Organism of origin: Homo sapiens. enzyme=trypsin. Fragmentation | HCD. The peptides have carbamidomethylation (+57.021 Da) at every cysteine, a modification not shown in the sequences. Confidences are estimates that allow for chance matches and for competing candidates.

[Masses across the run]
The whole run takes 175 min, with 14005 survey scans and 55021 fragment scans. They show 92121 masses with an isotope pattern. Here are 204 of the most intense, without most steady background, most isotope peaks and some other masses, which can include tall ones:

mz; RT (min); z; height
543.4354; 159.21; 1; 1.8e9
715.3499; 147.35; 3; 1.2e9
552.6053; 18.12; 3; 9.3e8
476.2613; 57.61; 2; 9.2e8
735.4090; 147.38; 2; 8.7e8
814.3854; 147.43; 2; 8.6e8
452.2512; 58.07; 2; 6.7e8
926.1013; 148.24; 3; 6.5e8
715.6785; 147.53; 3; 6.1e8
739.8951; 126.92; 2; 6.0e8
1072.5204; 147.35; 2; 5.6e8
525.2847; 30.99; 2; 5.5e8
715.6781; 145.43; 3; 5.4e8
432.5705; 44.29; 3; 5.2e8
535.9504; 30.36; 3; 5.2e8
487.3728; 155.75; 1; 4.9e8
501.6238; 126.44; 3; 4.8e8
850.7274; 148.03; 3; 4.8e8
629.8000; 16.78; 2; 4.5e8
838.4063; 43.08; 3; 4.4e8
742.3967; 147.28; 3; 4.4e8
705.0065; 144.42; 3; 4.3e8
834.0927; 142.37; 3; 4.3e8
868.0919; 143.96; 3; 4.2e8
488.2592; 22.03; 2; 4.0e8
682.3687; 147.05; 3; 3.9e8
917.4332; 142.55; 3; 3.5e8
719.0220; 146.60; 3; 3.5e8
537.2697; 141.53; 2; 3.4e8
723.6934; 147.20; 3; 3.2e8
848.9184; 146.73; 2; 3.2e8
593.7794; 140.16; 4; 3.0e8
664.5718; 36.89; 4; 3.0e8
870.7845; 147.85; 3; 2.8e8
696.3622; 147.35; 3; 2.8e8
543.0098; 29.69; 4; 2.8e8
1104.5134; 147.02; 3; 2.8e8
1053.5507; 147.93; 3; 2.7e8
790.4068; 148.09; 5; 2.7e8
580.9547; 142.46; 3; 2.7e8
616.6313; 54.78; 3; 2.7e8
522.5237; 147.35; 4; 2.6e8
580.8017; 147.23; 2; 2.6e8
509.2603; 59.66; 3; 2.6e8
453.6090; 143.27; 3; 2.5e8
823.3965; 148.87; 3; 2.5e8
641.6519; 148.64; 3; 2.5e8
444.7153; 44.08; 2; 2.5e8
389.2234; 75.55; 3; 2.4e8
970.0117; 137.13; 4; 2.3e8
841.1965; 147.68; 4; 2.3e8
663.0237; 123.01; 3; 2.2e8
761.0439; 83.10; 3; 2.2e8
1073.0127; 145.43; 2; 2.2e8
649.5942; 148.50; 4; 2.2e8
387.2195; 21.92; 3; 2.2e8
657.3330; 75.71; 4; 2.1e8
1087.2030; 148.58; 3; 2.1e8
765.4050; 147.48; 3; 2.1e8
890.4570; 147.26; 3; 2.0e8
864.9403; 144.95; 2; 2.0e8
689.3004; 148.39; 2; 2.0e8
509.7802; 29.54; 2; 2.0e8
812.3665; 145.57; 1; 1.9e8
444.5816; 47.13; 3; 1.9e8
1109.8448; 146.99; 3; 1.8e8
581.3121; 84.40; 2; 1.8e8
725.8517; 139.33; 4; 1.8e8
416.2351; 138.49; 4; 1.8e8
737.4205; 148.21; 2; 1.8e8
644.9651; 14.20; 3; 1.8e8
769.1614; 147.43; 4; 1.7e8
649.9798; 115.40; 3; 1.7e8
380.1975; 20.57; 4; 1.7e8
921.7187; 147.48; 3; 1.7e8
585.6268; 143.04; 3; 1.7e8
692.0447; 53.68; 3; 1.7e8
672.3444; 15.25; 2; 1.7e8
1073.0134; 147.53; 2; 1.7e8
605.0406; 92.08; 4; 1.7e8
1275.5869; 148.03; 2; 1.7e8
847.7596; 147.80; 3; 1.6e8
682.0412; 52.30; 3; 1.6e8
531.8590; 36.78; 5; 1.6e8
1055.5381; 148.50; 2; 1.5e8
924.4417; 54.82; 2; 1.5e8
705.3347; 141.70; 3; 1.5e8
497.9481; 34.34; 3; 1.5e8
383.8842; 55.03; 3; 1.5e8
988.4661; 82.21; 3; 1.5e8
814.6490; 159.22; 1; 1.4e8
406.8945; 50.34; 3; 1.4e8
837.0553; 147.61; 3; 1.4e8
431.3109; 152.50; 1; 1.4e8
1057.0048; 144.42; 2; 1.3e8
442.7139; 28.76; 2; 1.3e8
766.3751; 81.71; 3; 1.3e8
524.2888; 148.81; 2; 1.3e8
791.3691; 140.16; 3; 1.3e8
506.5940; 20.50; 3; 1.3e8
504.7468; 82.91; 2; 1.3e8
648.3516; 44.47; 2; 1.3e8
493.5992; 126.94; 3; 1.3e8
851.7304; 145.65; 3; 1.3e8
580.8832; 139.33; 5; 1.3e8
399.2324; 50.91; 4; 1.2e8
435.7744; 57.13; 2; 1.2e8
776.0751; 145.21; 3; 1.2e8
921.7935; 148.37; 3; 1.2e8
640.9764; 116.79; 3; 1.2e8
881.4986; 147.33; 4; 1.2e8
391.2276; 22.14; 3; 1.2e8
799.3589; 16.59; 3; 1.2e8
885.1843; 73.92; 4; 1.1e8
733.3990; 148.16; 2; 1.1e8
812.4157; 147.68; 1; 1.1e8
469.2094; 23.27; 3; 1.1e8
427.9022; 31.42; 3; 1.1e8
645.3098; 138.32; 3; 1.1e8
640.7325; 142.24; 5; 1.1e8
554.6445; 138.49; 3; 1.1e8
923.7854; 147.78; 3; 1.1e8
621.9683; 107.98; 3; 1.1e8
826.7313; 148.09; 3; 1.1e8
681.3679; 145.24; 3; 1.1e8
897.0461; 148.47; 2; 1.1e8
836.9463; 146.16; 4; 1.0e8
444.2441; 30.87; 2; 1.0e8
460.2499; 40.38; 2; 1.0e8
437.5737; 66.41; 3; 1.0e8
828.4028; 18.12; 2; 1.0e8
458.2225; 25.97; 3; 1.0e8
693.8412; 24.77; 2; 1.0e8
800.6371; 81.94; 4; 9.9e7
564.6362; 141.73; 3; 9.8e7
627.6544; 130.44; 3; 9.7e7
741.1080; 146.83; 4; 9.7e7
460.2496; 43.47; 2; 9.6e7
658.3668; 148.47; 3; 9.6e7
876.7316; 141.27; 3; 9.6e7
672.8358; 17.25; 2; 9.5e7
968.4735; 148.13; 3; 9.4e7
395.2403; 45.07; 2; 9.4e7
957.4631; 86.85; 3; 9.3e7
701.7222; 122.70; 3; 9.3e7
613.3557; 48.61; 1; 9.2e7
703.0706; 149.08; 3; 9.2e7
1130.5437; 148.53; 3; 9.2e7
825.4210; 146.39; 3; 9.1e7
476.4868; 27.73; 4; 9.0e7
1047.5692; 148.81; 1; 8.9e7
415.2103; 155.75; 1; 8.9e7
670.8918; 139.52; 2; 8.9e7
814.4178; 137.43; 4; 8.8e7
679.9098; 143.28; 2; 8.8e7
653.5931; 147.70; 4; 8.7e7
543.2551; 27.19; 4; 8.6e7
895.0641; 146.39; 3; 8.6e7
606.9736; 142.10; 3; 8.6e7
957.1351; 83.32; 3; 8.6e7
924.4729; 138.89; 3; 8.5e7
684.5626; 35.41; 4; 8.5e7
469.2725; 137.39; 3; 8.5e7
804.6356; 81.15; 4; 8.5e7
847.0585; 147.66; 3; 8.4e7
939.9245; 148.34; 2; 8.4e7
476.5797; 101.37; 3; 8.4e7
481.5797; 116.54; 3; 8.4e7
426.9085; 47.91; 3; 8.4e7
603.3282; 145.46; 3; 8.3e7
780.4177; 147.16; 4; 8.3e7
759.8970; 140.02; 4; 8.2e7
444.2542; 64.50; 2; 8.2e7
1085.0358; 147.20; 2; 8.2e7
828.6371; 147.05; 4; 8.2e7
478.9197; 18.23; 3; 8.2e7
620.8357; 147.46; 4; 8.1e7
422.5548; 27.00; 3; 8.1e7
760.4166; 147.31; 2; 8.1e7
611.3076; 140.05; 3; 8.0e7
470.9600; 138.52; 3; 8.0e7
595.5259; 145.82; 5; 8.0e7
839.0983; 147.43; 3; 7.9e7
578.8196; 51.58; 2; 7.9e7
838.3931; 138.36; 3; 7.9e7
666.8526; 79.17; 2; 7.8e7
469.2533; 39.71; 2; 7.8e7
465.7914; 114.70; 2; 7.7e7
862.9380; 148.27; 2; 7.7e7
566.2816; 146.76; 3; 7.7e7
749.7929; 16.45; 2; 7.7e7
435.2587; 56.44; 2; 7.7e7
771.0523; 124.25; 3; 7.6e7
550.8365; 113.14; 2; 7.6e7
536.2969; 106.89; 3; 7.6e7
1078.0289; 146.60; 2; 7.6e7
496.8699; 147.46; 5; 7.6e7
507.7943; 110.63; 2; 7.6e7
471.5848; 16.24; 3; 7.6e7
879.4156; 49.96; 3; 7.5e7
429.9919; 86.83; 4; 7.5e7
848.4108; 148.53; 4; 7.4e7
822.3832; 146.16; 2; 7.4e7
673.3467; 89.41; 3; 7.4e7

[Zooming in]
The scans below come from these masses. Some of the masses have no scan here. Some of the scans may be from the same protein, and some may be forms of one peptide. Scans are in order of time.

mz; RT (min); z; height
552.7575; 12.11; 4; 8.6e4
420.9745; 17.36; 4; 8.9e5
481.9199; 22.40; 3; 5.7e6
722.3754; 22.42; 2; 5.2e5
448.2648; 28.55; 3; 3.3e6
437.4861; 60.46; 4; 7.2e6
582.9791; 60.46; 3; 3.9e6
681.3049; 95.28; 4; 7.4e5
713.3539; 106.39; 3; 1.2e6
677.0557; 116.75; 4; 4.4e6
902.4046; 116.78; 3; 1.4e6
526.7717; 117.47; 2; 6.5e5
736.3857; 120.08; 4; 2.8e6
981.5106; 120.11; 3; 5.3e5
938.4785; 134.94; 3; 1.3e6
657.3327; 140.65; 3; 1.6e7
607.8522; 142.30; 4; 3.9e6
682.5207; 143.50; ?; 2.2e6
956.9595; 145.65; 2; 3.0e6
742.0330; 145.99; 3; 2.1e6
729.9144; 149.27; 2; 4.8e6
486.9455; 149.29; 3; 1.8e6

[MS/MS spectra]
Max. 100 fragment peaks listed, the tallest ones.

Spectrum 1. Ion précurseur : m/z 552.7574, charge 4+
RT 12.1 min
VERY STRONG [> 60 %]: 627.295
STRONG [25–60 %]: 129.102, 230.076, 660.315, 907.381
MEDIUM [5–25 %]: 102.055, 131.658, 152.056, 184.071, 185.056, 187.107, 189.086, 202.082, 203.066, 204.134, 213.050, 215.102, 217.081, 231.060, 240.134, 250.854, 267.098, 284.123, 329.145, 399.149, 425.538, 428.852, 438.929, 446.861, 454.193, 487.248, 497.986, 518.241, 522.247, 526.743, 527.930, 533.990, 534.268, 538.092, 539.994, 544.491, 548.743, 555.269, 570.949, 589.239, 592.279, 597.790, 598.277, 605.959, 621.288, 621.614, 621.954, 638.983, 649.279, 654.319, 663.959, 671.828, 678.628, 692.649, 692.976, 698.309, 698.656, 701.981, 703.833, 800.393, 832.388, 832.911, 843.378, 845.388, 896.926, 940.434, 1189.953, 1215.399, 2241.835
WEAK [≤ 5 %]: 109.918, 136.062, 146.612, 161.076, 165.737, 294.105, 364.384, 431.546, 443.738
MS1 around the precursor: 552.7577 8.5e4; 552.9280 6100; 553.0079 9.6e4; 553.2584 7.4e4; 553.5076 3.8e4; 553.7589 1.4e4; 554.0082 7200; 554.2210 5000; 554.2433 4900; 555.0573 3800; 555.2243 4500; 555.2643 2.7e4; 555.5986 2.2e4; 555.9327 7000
Candidate: NDVSEEKDQKKPENEM(ox)SGK
Assignment confidence: near certain, 99%
From: LIM and calponin homology domains-containing protein 1 (LIMCH1, Q9UPQ0)
Ions assigned:
immonium E	102.055
y_1-H2O	129.102
y_2-NH3	187.107
int. SE-CO	189.086
a_2	202.082
y_2	204.134
b_2-NH3	213.050
int. DV	215.102
int. SE	217.081
b_2	230.076
y_5^2	284.123
b_3	329.145
b_4-NH3	399.149
y_8^2	454.193
y_9^2	518.241
y_14^3	555.269
y_15^3	598.277
y_16^3	627.295
y_17^3	660.315
y_12-CH4SO^2	671.828
y_18^3	698.656
y_12^2	703.833
y_14-CH4SO^2	800.393
y_14^2	832.388
y_8-CH4SO	843.378
y_15^2	896.926
y_8	907.381
y_16^2	940.434

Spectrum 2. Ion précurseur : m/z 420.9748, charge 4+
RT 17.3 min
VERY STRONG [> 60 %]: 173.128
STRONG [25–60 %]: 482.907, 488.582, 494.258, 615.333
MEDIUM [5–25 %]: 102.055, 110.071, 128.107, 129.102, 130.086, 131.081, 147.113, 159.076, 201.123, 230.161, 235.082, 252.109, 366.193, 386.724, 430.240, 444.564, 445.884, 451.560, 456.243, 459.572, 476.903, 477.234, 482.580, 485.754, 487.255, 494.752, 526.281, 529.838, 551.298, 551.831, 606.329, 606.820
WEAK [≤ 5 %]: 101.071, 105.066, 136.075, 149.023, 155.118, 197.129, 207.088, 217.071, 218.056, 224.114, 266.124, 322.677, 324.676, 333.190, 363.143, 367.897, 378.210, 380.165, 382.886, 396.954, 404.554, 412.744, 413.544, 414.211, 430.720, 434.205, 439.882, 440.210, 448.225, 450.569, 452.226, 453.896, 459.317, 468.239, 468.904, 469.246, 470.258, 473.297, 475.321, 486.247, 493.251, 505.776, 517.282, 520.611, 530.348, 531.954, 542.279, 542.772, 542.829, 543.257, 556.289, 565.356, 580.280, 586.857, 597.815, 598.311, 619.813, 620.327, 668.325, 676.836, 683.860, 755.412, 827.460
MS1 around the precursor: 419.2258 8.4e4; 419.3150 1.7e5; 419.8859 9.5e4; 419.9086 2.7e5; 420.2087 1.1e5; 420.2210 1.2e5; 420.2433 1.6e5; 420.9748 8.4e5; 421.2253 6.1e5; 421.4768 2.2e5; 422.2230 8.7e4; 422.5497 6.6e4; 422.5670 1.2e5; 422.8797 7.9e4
Candidate: SINHQIESPSERRK
Assignment confidence: near certain, 99%
From: LIM and calponin homology domains-containing protein 1 (LIMCH1, Q9UPQ0)
Ions assigned:
immonium Q	101.071
immonium E	102.055
immonium H	110.071
y_1-H2O	129.102
y_1-NH3	130.086
y_1	147.113
a_2	173.128
b_2	201.123
int. NH-CO	224.114
y_3^2	230.161
int. NH	252.109
int. HQ	266.124
y_6-NH3^2	378.210
int. NHQ	380.165
y_6^2	386.724
y_7^2	430.240
b_4	452.226
y_11^3	456.243
y_3	459.317
y_8-H2O^2	485.754
y_8-NH3^2	486.247
int. INHQ	493.251
y_12^3	494.258
y_13^3	531.954
y_9^2	551.298
b_5	580.280
y_10-H2O^2	606.329
y_10-NH3^2	606.820
y_10^2	615.333
y_11^2	683.860
y_6-NH3	755.412

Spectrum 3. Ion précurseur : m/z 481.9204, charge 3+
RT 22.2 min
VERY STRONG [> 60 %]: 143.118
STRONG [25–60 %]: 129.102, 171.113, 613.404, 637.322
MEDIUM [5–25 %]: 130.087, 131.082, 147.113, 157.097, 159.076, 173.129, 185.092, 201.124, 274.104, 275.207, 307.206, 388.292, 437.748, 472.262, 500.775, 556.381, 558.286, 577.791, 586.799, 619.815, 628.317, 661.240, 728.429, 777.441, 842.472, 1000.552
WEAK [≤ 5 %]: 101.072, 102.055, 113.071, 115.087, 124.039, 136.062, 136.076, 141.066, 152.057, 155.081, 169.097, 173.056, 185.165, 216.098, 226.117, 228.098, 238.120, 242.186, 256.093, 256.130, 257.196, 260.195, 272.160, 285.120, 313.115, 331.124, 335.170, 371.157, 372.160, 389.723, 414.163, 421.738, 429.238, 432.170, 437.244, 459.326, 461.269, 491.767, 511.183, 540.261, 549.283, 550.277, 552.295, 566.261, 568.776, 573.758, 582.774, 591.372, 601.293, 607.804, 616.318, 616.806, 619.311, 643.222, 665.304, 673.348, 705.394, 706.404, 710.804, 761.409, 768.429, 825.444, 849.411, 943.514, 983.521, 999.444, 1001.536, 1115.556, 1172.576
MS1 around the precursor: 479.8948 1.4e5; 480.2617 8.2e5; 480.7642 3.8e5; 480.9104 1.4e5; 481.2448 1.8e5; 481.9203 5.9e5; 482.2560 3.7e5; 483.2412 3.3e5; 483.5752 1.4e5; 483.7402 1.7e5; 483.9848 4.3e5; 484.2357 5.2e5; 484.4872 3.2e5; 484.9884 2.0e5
Candidate: AVTGDGTNDGPALKK
Assignment confidence: near certain, 99%
From: Plasma membrane calcium-transporting ATPase 1 (ATP2B1, P20020) (or a close relative)
Ions assigned:
y_1-H2O	129.102
y_1-NH3	130.087
int. TG-CO	131.082
int. TG-H2O	141.066
a_2	143.118
y_1	147.113
int. GP	155.081
int. TG	159.076
int. PA	169.097
b_2	171.113
int. GD	173.056
int. VT-CO	173.129
int. VT	201.124
int. TN	216.098
int. GPA	226.117
int. LK	242.186
int. TGD-H2O	256.093
y_2-H2O	257.196
b_3	272.160
int. TGD	274.104
y_2	275.207
y_6^2	307.206
int. TND-H2O	313.115
int. TND	331.124
y_3	388.292
y_8^2	421.738
y_4	459.326
y_9^2	472.262
y_10-H2O^2	491.767
y_10^2	500.775
y_11-H2O^2	549.283
y_5	556.381
y_11^2	558.286
y_12-H2O^2	577.791
y_12^2	586.799
y_6	613.404
y_13-H2O^2	628.317
y_13^2	637.322
y_7	728.429
y_8-NH3	825.444
y_8	842.472
y_9	943.514
y_10-NH3	983.521
y_10	1000.552
y_11	1115.556
y_12	1172.576

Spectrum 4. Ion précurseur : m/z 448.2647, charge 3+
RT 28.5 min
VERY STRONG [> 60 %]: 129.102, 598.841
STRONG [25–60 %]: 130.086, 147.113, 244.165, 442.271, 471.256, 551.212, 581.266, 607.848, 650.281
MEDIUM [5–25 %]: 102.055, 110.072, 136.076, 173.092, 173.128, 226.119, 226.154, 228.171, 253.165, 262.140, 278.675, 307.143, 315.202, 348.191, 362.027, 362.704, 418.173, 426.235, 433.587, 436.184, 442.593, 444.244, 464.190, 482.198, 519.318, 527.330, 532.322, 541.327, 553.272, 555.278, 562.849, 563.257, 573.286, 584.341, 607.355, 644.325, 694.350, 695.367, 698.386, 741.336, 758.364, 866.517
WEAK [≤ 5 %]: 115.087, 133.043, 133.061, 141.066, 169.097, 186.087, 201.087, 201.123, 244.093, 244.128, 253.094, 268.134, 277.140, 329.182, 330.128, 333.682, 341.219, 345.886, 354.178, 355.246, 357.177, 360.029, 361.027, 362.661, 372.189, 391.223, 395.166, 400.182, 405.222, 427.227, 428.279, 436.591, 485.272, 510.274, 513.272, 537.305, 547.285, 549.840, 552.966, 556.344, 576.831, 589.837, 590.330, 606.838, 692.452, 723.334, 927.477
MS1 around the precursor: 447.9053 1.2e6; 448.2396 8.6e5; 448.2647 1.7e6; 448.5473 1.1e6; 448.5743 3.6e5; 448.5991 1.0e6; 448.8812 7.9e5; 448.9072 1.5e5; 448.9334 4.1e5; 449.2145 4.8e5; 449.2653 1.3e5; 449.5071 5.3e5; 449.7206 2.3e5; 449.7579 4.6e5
Candidate: LRVLARSSPTDK
Assignment confidence: very likely, 90%
From: Plasma membrane calcium-transporting ATPase 1 (ATP2B1, P20020) (or a close relative)
Ions assigned:
y_1-H2O	129.102
y_1-NH3	130.086
y_1	147.113
y_3-H2O^2	173.092
y_2-H2O	244.128
b_2-NH3	253.165
y_2	262.140
b_6^2	355.246
prec-NH3^3	442.593
b_10-H2O^2	532.322
y_10^2	537.305
b_10^2	541.327
b_11-H2O^2	589.837
b_11-NH3^2	590.330
b_11^2	598.841
y_11-NH3^2	606.838
b_6-NH3	692.452
b_8-NH3	866.517
Apparently also in the isolation window: VKGADINAEEAPK (3+, m/z 447.91): b_2 228.171, y_2 244.165, y_3 315.202, y_4 444.244, b_5 471.256, y_5 573.286, b_6 584.341, y_6 644.325, b_7 698.386, y_7 758.364

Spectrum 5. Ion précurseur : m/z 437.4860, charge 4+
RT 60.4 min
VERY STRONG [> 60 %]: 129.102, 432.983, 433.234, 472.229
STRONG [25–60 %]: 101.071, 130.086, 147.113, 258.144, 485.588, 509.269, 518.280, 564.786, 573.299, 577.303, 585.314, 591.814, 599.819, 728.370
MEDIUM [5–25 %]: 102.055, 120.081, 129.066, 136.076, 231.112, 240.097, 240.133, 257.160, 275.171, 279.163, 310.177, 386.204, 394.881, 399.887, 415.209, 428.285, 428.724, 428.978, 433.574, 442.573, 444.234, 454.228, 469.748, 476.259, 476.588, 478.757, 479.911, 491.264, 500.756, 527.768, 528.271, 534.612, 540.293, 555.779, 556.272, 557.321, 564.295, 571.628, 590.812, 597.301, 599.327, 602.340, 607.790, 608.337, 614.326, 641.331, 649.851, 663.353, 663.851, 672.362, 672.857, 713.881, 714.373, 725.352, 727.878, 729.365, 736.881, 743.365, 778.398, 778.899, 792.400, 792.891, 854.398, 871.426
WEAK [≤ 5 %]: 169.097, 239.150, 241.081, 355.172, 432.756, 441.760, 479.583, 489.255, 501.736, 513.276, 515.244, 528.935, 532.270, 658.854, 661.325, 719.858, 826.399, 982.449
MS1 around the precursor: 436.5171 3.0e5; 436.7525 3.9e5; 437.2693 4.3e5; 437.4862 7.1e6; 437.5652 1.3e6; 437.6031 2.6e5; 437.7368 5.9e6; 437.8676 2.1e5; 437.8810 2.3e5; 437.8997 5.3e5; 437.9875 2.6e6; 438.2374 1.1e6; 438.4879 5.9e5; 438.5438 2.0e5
Candidate: QFRGLQSRIEQEQK
Assignment confidence: near certain, 99%
From: Plasma membrane calcium-transporting ATPase 1 (ATP2B1, P20020) (or a close relative)
Ions assigned:
a_1	101.071
immonium E	102.055
immonium F	120.081
y_1-H2O	129.102
y_1-NH3	130.086
y_1	147.113
y_2-H2O	257.160
y_2-NH3	258.144
y_2	275.171
y_3-H2O	386.204
b_3-NH3	415.209
prec-H2O^4	432.983
prec-NH3^4	433.234
b_4-NH3	472.229
b_8-NH3^2	478.757
b_4	489.255
y_8-NH3^2	500.756
y_8^2	509.269
y_4-NH3	515.244
y_4	532.270
y_13^3	540.293
y_9-H2O^2	564.295
y_9-NH3^2	564.786
y_9^2	573.299
b_5-NH3	585.314
b_10-H2O^2	599.327
b_10-NH3^2	599.819
b_5	602.340
b_10^2	608.337
b_11-H2O^2	663.353
b_11-NH3^2	663.851
b_11^2	672.362
b_11^2 iso1	672.857
b_12-H2O^2	727.878
b_12-NH3^2	728.370
b_12^2	736.881
b_13-NH3^2	792.400

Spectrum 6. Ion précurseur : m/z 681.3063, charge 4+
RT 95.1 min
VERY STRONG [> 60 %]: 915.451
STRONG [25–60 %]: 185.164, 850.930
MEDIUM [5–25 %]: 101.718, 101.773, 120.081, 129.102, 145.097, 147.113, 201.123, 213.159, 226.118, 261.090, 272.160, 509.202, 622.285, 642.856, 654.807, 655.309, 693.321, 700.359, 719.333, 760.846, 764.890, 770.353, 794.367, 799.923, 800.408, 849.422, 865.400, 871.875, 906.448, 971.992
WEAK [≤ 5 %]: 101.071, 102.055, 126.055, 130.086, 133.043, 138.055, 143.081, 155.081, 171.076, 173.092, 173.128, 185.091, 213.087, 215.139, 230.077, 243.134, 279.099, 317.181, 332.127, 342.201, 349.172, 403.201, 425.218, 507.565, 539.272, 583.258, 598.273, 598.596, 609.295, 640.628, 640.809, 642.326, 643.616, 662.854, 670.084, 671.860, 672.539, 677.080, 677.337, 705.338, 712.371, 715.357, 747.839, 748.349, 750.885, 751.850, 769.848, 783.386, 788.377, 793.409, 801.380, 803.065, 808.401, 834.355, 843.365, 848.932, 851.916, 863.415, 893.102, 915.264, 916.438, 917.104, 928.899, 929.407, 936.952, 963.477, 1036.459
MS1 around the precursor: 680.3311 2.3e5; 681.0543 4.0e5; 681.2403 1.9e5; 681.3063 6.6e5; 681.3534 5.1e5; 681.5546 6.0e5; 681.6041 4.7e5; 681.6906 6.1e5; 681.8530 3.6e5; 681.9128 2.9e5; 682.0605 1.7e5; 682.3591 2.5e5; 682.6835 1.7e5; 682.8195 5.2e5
Candidate: DNNLVRHLDACETM(ox)GNATAICSDK via the M+1 peak
Assignment confidence: near certain, 99%
From: Plasma membrane calcium-transporting ATPase 1 (ATP2B1, P20020) (or a close relative)
Ions assigned:
immonium E	102.055
y_1-H2O	129.102
y_1-NH3	130.086
immonium C(cam)	133.043
y_1	147.113
b_2	230.077
y_3	349.172
b_7^2	425.218
y_4	509.202
b_9^2	539.272
y_11-H2O^2	583.258
y_5	622.285
b_11^2	654.807
b_11^2 iso1	655.309
y_6	693.321
b_6	712.371
b_12^2	719.333
b_13-H2O^2	760.846
b_13^2	769.848
b_13^2 iso1	770.353
y_7	794.367
b_14-H2O^2	834.355
b_14^2	843.365
b_7	849.422
y_8	865.400
b_15^2	871.875
b_16^2	928.899
b_16^2 iso1	929.407
y_10	1036.459

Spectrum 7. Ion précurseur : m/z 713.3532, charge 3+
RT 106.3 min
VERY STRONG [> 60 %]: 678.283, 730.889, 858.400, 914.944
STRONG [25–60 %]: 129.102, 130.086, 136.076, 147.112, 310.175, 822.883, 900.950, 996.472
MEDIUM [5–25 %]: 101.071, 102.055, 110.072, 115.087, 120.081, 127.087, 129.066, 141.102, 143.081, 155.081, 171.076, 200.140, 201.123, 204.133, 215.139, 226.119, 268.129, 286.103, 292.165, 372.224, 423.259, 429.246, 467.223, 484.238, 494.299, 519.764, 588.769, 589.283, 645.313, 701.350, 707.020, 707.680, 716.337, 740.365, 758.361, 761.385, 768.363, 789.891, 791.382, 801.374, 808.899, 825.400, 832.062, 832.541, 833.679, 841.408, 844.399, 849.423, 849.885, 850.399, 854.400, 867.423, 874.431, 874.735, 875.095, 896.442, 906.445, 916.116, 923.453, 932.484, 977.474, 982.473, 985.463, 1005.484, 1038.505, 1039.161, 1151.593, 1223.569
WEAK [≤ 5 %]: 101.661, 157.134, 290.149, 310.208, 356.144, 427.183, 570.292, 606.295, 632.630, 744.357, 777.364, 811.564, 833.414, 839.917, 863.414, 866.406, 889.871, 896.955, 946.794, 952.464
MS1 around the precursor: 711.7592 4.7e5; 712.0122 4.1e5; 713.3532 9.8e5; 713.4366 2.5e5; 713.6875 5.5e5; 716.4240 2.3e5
Candidate: RDYQDVRNEIPEEALYK
Assignment confidence: near certain, 99%
From: Plasma membrane calcium-transporting ATPase 1 (ATP2B1, P20020)
Ions assigned:
immonium Q	101.071
immonium E	102.055
y_1-H2O	129.102
y_1-NH3	130.086
immonium Y	136.076
y_1	147.112
y_2-H2O	292.165
y_2	310.175
int. PEE	356.144
y_3	423.259
int. PEEA	427.183
y_4	494.299
b_9^2	588.769
b_10^2	645.313
b_5	678.283
prec-NH3^3	707.680
y_12^2	730.889
b_12^2	758.361
b_13^2	822.883
b_14-NH3^2	849.885
b_14^2	858.400
b_15^2	914.944
y_16-H2O^2	982.473
b_16^2	996.472

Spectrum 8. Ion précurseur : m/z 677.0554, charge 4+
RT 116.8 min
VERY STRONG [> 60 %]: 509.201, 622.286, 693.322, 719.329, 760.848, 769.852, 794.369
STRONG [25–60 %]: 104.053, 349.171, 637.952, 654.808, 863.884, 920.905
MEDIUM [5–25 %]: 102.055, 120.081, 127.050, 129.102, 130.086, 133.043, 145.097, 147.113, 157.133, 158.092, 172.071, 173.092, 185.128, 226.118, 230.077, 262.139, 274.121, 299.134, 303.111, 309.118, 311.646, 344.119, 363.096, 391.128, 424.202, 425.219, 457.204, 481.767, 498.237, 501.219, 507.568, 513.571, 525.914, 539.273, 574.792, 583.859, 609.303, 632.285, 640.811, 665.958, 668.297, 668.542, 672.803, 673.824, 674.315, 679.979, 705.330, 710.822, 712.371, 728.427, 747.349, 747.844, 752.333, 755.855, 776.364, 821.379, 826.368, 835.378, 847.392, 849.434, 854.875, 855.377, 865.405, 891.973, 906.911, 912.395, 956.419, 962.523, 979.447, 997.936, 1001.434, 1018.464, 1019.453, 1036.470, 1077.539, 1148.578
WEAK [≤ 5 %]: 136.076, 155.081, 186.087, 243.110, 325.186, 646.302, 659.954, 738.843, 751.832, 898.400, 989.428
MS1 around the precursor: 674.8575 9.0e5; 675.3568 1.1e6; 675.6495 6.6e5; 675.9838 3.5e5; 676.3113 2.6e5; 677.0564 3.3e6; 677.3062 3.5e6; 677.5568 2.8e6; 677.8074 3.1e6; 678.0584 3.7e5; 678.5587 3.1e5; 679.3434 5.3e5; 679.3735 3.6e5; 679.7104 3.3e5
Candidate: DNNLVRHLDACETMGNATAICSDK
Assignment confidence: near certain, 99%
From: Plasma membrane calcium-transporting ATPase 1 (ATP2B1, P20020) (or a close relative)
Ions assigned:
immonium E	102.055
immonium M	104.053
y_1-H2O	129.102
y_1-NH3	130.086
immonium C(cam)	133.043
int. AT-CO	145.097
y_1	147.113
int. AT-H2O	155.081
int. AI-CO	157.133
int. NA-CO	158.092
int. GN	172.071
int. AT	173.092
int. AI	185.128
int. NA	186.087
b_2	230.077
int. GNA	243.110
y_2	262.139
int. IC	274.121
int. MGN	303.111
y_5^2	311.646
b_3	344.119
y_3	349.171
int. CSD	363.096
int. CET	391.128
y_8-H2O^2	424.202
b_7^2	425.219
b_4	457.204
y_4	509.201
b_13^3	513.571
b_9^2	539.273
b_10^2	574.792
y_5	622.286
b_17^3	637.952
b_11^2	654.808
prec-NH3^4	672.803
y_6	693.322
b_12-NH3^2	710.822
b_6	712.371
b_12^2	719.329
b_13-H2O^2	760.848
b_13^2	769.852
y_7-H2O	776.364
y_7	794.369
b_14-H2O^2	826.368
b_14^2	835.378
y_8-H2O	847.392
b_7	849.434
b_15-H2O^2	854.875
b_15-NH3^2	855.377
b_15^2	863.884
y_8	865.405
b_16-NH3^2	912.395
b_16^2	920.905
b_17^2	956.419
b_8	962.523
y_9	979.447
b_18-H2O^2	997.936
y_10-H2O	1018.464
y_10-NH3	1019.453
y_10	1036.470
b_9	1077.539
b_10	1148.578

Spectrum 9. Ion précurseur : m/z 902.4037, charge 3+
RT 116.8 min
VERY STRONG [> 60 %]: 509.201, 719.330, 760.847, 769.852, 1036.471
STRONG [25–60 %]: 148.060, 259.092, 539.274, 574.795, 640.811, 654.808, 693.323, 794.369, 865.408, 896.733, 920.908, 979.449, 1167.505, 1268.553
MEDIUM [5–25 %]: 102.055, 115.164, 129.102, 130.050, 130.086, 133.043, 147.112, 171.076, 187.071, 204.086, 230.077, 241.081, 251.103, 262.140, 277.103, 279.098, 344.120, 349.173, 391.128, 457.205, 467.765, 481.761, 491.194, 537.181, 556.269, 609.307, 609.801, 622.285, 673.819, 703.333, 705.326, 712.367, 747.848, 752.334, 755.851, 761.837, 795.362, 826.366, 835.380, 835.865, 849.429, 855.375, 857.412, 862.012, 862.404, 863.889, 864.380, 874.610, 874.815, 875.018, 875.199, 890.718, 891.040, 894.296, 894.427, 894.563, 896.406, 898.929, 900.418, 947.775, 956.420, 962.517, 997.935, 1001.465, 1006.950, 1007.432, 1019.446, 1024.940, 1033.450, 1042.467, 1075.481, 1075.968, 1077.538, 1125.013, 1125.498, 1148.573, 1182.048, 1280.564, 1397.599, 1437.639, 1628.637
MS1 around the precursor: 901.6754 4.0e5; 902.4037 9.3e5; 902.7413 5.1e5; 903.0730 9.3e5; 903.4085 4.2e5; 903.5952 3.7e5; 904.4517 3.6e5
The same neutral mass as scan 8, at another charge and at about the same time. Recurring here: that scan's y_3, y_4, y_5, y_6, y_7, y_8, y_9 and y_10.
Candidate: DNNLVRHLDACETMGNATAICSDK
Assignment confidence: near certain, 99%
From: Plasma membrane calcium-transporting ATPase 1 (ATP2B1, P20020) (or a close relative)
Ions assigned:
immonium E	102.055
y_1-H2O	129.102
y_1-NH3	130.086
immonium C(cam)	133.043
y_1	147.112
int. DA	187.071
b_2	230.077
y_2	262.140
b_3	344.120
y_3	349.173
int. CET	391.128
b_4	457.205
b_8^2	481.761
y_4-H2O	491.194
y_4	509.201
b_9^2	539.274
b_5	556.269
b_10^2	574.795
y_5	622.285
b_11^2	654.808
y_6	693.323
b_6	712.367
b_12^2	719.330
b_13-H2O^2	760.847
b_13^2	769.852
y_7	794.369
b_14-H2O^2	826.366
b_14^2	835.380
b_7	849.429
b_15-NH3^2	855.375
b_15^2	863.889
y_8	865.408
prec-H2O^3	896.406
prec-NH3^3	896.733
b_16^2	920.908
b_17^2	956.420
b_8	962.517
y_9	979.449
b_18-H2O^2	997.935
b_18^2	1006.950
y_10-NH3	1019.446
b_19-H2O^2	1033.450
y_10	1036.471
b_19^2	1042.467
y_19^2	1075.481
b_9	1077.538
y_20^2	1125.013
b_10	1148.573
y_11	1167.505
y_12	1268.553
y_13	1397.599
b_12	1437.639

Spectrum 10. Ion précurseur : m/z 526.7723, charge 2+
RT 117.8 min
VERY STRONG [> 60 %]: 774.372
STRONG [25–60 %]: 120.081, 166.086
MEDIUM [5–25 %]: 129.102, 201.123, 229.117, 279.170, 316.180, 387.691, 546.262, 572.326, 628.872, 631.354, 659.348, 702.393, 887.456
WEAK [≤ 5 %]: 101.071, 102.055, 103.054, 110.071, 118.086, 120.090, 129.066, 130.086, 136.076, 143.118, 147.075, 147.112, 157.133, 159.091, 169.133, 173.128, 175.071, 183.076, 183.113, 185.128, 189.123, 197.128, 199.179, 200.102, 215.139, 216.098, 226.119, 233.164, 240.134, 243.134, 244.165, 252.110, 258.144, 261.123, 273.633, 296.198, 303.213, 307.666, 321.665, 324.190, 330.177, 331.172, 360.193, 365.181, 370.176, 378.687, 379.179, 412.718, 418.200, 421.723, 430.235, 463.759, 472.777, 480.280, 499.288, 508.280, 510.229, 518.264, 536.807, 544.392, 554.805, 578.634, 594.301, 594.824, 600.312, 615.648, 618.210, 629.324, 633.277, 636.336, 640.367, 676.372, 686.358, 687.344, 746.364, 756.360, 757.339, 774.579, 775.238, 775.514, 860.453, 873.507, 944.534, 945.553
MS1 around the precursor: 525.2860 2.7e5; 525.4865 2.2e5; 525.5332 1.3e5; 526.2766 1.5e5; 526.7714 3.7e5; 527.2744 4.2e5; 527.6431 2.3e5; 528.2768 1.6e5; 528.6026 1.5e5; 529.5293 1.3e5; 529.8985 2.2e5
Candidate: SSRSQLDLF
Assignment confidence: near certain, 99%
From: ADP-ribosylation factor GTPase-activating protein 2 (ARFGAP2, Q8N6H7)
Ions assigned:
immonium Q	101.071
immonium F	120.081
a_2	147.075
y_1	166.086
b_2	175.071
int. LD-CO	201.123
int. SQ	216.098
int. LD	229.117
b_5^2	273.633
y_2	279.170
b_6-NH3^2	321.665
b_6^2	330.177
b_3	331.172
b_7-H2O^2	378.687
b_7-NH3^2	379.179
b_7^2	387.691
b_4	418.200
a_5	518.264
b_5	546.262
a_6	631.354
b_6	659.348
b_7-H2O	756.360
b_7-NH3	757.339
b_7	774.372
y_7-H2O	860.453
b_8	887.456

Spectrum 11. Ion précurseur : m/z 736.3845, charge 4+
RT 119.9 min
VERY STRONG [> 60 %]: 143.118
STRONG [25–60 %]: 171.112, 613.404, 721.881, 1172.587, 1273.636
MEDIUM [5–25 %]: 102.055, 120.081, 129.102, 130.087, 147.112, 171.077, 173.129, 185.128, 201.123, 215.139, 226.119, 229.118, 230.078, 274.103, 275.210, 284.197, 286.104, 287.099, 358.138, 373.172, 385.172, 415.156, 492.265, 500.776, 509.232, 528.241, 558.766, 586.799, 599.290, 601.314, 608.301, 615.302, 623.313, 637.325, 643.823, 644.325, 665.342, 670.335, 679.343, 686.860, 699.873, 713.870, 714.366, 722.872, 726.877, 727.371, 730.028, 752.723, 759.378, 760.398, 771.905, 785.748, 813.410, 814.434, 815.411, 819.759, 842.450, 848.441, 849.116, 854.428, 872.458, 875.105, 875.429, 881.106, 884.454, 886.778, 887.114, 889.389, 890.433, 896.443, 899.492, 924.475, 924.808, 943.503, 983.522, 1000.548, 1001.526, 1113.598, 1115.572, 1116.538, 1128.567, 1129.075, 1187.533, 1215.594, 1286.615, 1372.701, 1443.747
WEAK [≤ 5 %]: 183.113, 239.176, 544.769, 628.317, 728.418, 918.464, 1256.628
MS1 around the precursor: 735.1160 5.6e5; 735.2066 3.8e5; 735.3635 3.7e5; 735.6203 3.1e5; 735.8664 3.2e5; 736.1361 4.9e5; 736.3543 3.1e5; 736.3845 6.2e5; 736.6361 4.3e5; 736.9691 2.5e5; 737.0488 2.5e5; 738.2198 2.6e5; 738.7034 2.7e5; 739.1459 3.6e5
Candidate: GIIDSTVSDQRQVVAVTGDGTNDGPALKK via the M+1 peak
Assignment confidence: very likely, 85%
Next best: GIIDSTVSDQRQ(deam)VVAVTGDGTNDGPALKK (long shot, 5%); GIIDSTVSDQ(deam)RQVVAVTGDGTNDGPALKK (long shot, 5%)
From: Plasma membrane calcium-transporting ATPase 1 (ATP2B1, P20020)
Ions assigned (first sequence):
y_1-H2O	129.102
y_1-NH3	130.087
a_2	143.118
y_1	147.112
b_2	171.112
int. TV-CO	173.129
int. TV-H2O	183.113
int. AL	185.128
int. TV	201.123
int. GPA	226.119
int. ID	229.118
int. ND	230.078
int. TGD	274.103
y_2	275.210
b_3	284.197
int. NDG	287.099
int. VTGD	373.172
y_10-NH3^2	492.265
y_10^2	500.776
b_11^2	586.799
y_6	613.404
y_13-H2O^2	628.317
y_13^2	637.325
y_26^4	665.342
y_14^2	686.860
y_15-NH3^2	713.870
y_15-NH3^2 iso1	714.366
y_28^4	721.881
y_7	728.418
y_22^3	752.723
y_16^2	771.905
y_23^3	785.748
y_25^3	848.441
y_26^3	886.778
y_26^3 iso1	887.114
y_27^3	924.475
y_27^3 iso1	924.808
y_9	943.503
y_10-NH3	983.522
y_10	1000.548
y_11	1115.572
y_22^2	1128.567
y_22^2 iso1	1129.075
b_11	1172.587
y_13-NH3	1256.628
y_13	1273.636
y_14	1372.701
y_15	1443.747

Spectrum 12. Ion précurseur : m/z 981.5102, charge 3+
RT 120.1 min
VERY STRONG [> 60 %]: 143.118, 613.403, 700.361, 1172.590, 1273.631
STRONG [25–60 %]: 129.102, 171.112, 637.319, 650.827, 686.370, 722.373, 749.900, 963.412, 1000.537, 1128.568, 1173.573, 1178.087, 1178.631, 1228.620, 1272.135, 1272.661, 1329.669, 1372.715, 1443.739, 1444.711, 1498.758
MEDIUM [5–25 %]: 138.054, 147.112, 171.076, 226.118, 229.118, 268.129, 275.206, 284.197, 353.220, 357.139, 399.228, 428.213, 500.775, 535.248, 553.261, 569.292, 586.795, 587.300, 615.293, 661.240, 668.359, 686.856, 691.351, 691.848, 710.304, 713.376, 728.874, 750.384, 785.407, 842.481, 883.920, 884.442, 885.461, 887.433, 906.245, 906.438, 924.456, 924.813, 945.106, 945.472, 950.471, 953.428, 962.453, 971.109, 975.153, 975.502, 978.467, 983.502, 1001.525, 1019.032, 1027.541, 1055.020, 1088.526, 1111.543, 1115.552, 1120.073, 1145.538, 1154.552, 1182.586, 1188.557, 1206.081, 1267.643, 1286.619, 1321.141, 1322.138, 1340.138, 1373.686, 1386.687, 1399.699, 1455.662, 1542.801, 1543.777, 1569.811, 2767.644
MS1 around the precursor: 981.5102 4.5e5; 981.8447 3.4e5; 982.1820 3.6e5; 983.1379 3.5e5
Candidate: GIIDSTVSDQRQVVAVTGDGTNDGPALKK via the M+1 peak
Assignment confidence: near certain, 99%
From: Plasma membrane calcium-transporting ATPase 1 (ATP2B1, P20020)
Ions assigned:
y_1-H2O	129.102
a_2	143.118
y_1	147.112
b_2	171.112
int. GPA	226.118
int. ID	229.118
y_2	275.206
b_3	284.197
b_4	399.228
y_10^2	500.775
b_6-H2O	569.292
b_11^2	586.795
b_6	587.300
y_6	613.403
y_13^2	637.319
b_12^2	650.827
b_7-H2O	668.359
b_7	686.370
y_14^2	686.856
b_13-H2O^2	691.351
b_13-NH3^2	691.848
b_13^2	700.361
y_15-H2O^2	713.376
y_15^2	722.373
b_14^2	749.900
b_15^2	785.407
y_8	842.481
b_17^2	885.461
prec-NH3^3	975.502
y_10-NH3	983.502
y_10	1000.537
y_20-NH3^2	1019.032
y_20^2	1027.541
y_11	1115.552
y_22-NH3^2	1120.073
y_22^2	1128.568
b_11	1172.590
y_24^2	1228.620
y_25^2	1272.135
y_13	1273.631
y_26-NH3^2	1321.141
y_26^2	1329.669
y_14	1372.715
b_13	1399.699
y_15	1443.739
b_14	1498.758
y_16	1542.801
b_15	1569.811

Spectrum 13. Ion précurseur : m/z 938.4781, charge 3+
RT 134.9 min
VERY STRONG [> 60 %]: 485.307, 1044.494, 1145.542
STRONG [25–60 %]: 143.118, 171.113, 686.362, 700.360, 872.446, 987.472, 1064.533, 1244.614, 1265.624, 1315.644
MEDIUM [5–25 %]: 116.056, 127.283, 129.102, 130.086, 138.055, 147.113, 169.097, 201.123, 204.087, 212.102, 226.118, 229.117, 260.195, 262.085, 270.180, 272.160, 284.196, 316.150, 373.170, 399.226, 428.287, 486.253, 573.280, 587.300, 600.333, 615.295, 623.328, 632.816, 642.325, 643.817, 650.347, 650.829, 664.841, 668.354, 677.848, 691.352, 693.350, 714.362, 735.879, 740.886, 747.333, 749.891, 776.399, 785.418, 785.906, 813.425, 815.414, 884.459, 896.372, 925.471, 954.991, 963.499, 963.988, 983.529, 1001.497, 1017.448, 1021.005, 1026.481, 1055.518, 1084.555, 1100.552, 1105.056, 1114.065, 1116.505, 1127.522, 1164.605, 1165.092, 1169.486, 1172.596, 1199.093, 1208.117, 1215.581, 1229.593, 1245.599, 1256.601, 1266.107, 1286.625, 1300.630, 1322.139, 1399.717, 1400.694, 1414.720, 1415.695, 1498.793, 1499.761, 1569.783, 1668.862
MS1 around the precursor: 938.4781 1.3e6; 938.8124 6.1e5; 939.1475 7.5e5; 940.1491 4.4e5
Candidate: GIIDSTVSDQRQVVAVTGDGTNDGPALK
Assignment confidence: near certain, 99%
From: Plasma membrane calcium-transporting ATPase 1 (ATP2B1, P20020)
Ions assigned:
y_1-H2O	129.102
y_1-NH3	130.086
a_2	143.118
y_1	147.113
int. PA	169.097
b_2	171.113
int. TV	201.123
int. GPA	226.118
int. ID	229.117
y_2	260.195
int. VVA	270.180
int. AVT	272.160
b_3	284.196
int. IDS	316.150
int. VTGD	373.170
b_4	399.226
y_4	428.287
y_5	485.307
b_5	486.253
y_12^2	573.280
b_6	587.300
y_6	600.333
b_12-NH3^2	642.325
b_12^2	650.829
b_7-H2O	668.354
b_7	686.362
b_13-H2O^2	691.352
b_13^2	700.360
b_14-H2O^2	740.886
b_14^2	749.891
b_15-H2O^2	776.399
b_15^2	785.418
y_8	815.414
y_9	872.446
y_19-NH3^2	954.991
y_19^2	963.499
y_10	987.472
y_20^2	1021.005
y_11-H2O	1026.481
y_11	1044.494
y_21-H2O^2	1055.518
y_21^2	1064.533
y_22-H2O^2	1105.056
y_22^2	1114.065
y_12-H2O	1127.522
y_12	1145.542
y_23^2	1164.605
b_11	1172.596
y_24-H2O^2	1199.093
y_24^2	1208.117
y_13	1244.614
y_25-H2O^2	1256.601
y_25^2	1265.624
b_12	1300.630
y_14	1315.644
y_26^2	1322.139
b_13	1399.717
y_15	1414.720
b_14	1498.793
b_16	1668.862

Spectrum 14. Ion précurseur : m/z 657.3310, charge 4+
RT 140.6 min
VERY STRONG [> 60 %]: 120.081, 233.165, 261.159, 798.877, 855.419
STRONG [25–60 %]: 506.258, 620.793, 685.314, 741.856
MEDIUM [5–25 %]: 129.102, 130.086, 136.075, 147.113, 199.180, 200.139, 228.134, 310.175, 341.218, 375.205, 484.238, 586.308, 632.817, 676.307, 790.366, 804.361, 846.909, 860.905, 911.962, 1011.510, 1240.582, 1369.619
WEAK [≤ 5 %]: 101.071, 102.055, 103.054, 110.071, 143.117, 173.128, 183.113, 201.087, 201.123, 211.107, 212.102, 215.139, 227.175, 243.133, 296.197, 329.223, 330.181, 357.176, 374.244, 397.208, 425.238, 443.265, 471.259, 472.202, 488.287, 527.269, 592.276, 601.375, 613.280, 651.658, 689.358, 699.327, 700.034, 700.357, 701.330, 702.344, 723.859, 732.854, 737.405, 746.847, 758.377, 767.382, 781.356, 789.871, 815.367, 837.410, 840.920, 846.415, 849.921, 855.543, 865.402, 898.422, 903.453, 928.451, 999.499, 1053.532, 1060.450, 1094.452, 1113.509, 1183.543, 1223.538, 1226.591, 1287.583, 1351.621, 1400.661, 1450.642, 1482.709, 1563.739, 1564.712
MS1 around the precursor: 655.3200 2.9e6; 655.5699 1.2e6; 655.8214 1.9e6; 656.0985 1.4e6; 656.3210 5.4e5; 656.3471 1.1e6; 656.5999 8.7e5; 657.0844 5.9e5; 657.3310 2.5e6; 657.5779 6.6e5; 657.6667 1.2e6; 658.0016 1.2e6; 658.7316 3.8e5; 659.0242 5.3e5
Candidate: ILERSHSTEPNLSSFLNDPNPMK
Assignment confidence: very likely, 90%
From: LIM and calponin homology domains-containing protein 1 (LIMCH1, Q9UPQ0)
Ions assigned:
immonium E	102.055
immonium H	110.071
immonium F	120.081
y_1-H2O	129.102
y_1-NH3	130.086
y_1	147.113
a_2	199.180
b_2	227.175
y_3	375.205
b_9^2	527.269
y_5	586.308
b_11^2	632.817
b_12^2	689.358
y_6	701.330
b_13-H2O^2	723.859
b_14-H2O^2	767.382
y_7	815.367
b_15-H2O^2	840.920
b_15^2	849.921
y_8	928.451
b_9	1053.532
b_22^2	1240.582
Apparently also in the isolation window: FLINLEGGDIREESSYK (3+, m/z 657.33): b_2 261.159, y_2 310.175, b_3 374.244, y_3 397.208, y_4 484.238, b_4 488.287, y_5 613.280, y_7 898.422, y_8 1011.510, y_12 1369.619, y_13 1482.709

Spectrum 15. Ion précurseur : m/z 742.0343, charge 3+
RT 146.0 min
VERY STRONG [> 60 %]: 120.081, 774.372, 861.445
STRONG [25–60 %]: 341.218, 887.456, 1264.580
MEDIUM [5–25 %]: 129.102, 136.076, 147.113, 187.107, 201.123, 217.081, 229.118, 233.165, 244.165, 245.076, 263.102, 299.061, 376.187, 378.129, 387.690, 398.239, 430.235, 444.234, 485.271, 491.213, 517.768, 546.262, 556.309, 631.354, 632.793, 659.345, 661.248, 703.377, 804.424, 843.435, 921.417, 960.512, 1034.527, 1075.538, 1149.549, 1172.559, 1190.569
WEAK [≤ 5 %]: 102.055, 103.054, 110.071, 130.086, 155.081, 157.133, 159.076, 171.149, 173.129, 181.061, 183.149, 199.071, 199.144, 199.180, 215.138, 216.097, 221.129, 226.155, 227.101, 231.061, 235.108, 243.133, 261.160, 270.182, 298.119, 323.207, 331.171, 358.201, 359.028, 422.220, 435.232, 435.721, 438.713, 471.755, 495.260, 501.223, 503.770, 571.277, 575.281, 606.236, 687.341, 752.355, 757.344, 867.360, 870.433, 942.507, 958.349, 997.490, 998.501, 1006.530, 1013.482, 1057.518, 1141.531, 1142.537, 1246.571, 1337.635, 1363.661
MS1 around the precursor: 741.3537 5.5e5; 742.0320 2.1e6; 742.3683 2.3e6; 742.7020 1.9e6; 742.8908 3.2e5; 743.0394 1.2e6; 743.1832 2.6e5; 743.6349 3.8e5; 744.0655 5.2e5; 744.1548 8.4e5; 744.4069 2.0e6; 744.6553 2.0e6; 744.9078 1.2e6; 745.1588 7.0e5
Relative to scan 10, the neutral mass is about 1171.55 Da heavier. The peaks in common include scan 10's b_3, b_5, b_6, b_7, b_7^2 and b_8. Moved by the same mass: that scan's y_1 to 1337.635 (y_13 here).
Candidate: SSRSQLDLFDDVGTFASGPPK
Assignment confidence: near certain, 99%
From: ADP-ribosylation factor GTPase-activating protein 2 (ARFGAP2, Q8N6H7)
Ions assigned:
immonium F	120.081
y_1-H2O	129.102
y_1-NH3	130.086
y_1	147.113
int. GP	155.081
int. GT	159.076
int. LD-CO	201.123
int. SQ	216.097
y_2-H2O	226.155
int. LD	229.118
int. DD	231.061
int. LF-CO	233.165
int. FD-CO	235.108
y_2	244.165
int. LF	261.160
int. FD	263.102
y_3-H2O	323.207
b_3	331.171
y_3	341.218
int. DLF	376.187
int. FDD	378.129
b_7^2	387.690
y_4	398.239
y_9-H2O^2	422.220
b_8-NH3^2	435.721
b_8^2	444.234
y_10-H2O^2	471.755
y_5	485.271
int. DLFD	491.213
b_9^2	517.768
b_5	546.262
y_6	556.309
b_10^2	575.281
a_6	631.354
b_11^2	632.793
b_6	659.345
y_7	703.377
b_14-H2O^2	752.355
b_7-NH3	757.344
b_7	774.372
y_8	804.424
y_9-H2O	843.435
y_9	861.445
b_8-NH3	870.433
b_8	887.456
y_10-H2O	942.507
y_10	960.512
a_9	1006.530
b_9	1034.527
y_11	1075.538
b_10	1149.549
y_12-H2O	1172.559
y_12	1190.569
b_11-H2O	1246.571
b_11	1264.580
y_13	1337.635

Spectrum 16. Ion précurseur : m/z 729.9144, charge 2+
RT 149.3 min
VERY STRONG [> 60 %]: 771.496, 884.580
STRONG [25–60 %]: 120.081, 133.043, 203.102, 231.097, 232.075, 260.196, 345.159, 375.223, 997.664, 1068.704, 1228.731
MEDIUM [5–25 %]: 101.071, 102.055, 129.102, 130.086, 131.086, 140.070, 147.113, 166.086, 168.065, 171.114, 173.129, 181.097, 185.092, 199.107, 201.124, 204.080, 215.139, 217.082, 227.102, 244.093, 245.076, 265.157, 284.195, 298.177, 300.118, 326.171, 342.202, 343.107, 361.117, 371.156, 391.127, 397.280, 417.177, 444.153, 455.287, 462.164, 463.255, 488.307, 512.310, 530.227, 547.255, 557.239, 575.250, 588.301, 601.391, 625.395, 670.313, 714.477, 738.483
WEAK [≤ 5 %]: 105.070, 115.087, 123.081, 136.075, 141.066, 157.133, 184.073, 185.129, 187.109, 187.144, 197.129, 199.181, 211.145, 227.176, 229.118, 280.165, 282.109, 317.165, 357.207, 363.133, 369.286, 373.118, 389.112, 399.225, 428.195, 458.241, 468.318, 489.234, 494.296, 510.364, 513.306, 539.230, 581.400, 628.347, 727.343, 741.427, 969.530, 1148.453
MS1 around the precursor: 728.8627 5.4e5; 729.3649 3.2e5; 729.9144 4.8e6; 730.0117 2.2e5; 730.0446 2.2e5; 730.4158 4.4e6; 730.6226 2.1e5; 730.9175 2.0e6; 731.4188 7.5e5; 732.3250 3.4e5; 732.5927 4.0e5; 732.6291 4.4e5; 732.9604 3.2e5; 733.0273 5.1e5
Candidate: TECALLGLLLDLK
Assignment confidence: near certain, 99%
From: Plasma membrane calcium-transporting ATPase 1 (ATP2B1, P20020)
Ions assigned:
immonium E	102.055
y_1-H2O	129.102
y_1-NH3	130.086
immonium C(cam)	133.043
y_1	147.113
int. AL-CO	157.133
int. LG	171.114
int. AL	185.129
int. LL-CO	199.181
int. LD-CO	201.124
a_2	203.102
int. CA-CO	204.080
int. LL	227.176
int. LD	229.118
b_2	231.097
int. CA	232.075
y_2	260.196
int. LLG	284.195
int. LLD	342.202
int. ECA-H2O	343.107
int. CAL	345.159
int. ECA	361.117
a_3	363.133
b_3-H2O	373.118
y_3	375.223
b_3	391.127
int. LLGL	397.280
b_4-H2O	444.153
int. LLLD	455.287
int. CALL	458.241
b_4	462.164
y_4	488.307
a_5	547.255
b_5-H2O	557.239
b_5	575.250
y_5	601.391
y_6	714.477
b_7-H2O	727.343
y_7	771.496
y_8	884.580
y_9	997.664
y_10	1068.704
y_11	1228.731

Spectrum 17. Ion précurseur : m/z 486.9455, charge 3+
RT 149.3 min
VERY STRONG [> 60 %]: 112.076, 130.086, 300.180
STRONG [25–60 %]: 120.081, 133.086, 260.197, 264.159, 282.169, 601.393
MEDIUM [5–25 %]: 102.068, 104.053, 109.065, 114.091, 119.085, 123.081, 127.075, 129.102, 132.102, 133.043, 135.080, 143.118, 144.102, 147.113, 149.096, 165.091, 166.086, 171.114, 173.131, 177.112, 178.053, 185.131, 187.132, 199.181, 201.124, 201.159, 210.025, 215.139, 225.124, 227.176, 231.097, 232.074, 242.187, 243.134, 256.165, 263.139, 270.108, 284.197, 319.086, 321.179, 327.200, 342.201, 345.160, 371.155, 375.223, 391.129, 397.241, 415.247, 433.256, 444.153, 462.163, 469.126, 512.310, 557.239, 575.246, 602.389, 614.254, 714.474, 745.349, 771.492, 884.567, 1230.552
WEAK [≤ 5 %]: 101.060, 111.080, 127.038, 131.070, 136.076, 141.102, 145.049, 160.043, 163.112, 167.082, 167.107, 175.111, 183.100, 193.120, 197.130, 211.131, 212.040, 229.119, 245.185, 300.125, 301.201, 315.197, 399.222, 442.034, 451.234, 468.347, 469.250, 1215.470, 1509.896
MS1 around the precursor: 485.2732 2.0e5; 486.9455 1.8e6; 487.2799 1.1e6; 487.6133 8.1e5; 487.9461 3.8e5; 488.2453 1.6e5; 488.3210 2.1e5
Same neutral mass as scan 16, at another charge and at about the same time. The peaks in common include that scan's b_5, y_1, y_2, y_3, y_5, y_6, y_7 and y_8.
Candidate: TECALLGLLLDLK
Assignment confidence: near certain, 99%
From: Plasma membrane calcium-transporting ATPase 1 (ATP2B1, P20020)
Ions assigned:
y_1-H2O	129.102
y_1-NH3	130.086
immonium C(cam)	133.043
y_1	147.113
b_2	231.097
y_2-H2O	242.187
y_2	260.197
int. LLG	284.197
y_5^2	301.201
int. LLD	342.201
int. CAL	345.160
y_3	375.223
b_3	391.129
b_4-H2O	444.153
b_4	462.163
b_5-H2O	557.239
b_5	575.246
y_5	601.393
y_6	714.474
b_7	745.349
y_7	771.492
y_8	884.567

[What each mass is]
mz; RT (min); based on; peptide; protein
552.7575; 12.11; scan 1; NDVSEEKDQKKPENEM(ox)SGK; LIMCH1
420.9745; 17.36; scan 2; SINHQIESPSERRK; LIMCH1
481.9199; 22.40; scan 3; AVTGDGTNDGPALKK; ATP2B1 (or a close relative)
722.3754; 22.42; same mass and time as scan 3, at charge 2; AVTGDGTNDGPALKK; ATP2B1 (or a close relative)
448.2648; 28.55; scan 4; LRVLARSSPTDK; ATP2B1 (or a close relative)
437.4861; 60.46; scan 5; QFRGLQSRIEQEQK; ATP2B1 (or a close relative)
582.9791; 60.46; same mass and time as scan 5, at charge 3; QFRGLQSRIEQEQK; ATP2B1 (or a close relative)
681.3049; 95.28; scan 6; DNNLVRHLDACETM(ox)GNATAICSDK via the M+1 peak; ATP2B1 (or a close relative)
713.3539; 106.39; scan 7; RDYQDVRNEIPEEALYK; ATP2B1
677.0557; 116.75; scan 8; DNNLVRHLDACETMGNATAICSDK; ATP2B1 (or a close relative)
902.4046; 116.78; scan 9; DNNLVRHLDACETMGNATAICSDK; ATP2B1 (or a close relative)
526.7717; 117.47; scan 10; SSRSQLDLF; ARFGAP2
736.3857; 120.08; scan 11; GIIDSTVSDQRQVVAVTGDGTNDGPALKK via the M+1 peak; ATP2B1
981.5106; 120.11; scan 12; GIIDSTVSDQRQVVAVTGDGTNDGPALKK via the M+1 peak; ATP2B1
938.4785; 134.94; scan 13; GIIDSTVSDQRQVVAVTGDGTNDGPALK; ATP2B1
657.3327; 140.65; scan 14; ILERSHSTEPNLSSFLNDPNPMK; LIMCH1
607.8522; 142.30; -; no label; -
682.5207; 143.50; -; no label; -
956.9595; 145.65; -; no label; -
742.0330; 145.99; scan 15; SSRSQLDLFDDVGTFASGPPK; ARFGAP2
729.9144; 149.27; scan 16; TECALLGLLLDLK; ATP2B1
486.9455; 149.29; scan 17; TECALLGLLLDLK; ATP2B1

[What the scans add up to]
- Scans 1, 2 and 14: 3 peptides of LIM and calponin homology domains-containing protein 1 (LIMCH1, Q9UPQ0). These scans cover residues 465-487, 686-704 and 966-979 of its 1083 residues.
- Scans 3, 4, 5, 6, 7, 8, 9, 11, 12, 13, 16 and 17: 8 peptides of Plasma membrane calcium-transporting ATPase 1 (ATP2B1, P20020). These scans cover residues 180-193, 453-476, 545-574, 762-773 and 779-807 of its 1220 residues. 4 of the peptides could also come from a close relative.
- Scans 10 and 15: 2 peptides of ADP-ribosylation factor GTPase-activating protein 2 (ARFGAP2, Q8N6H7). These scans cover residues 337-357 of its 521 residues.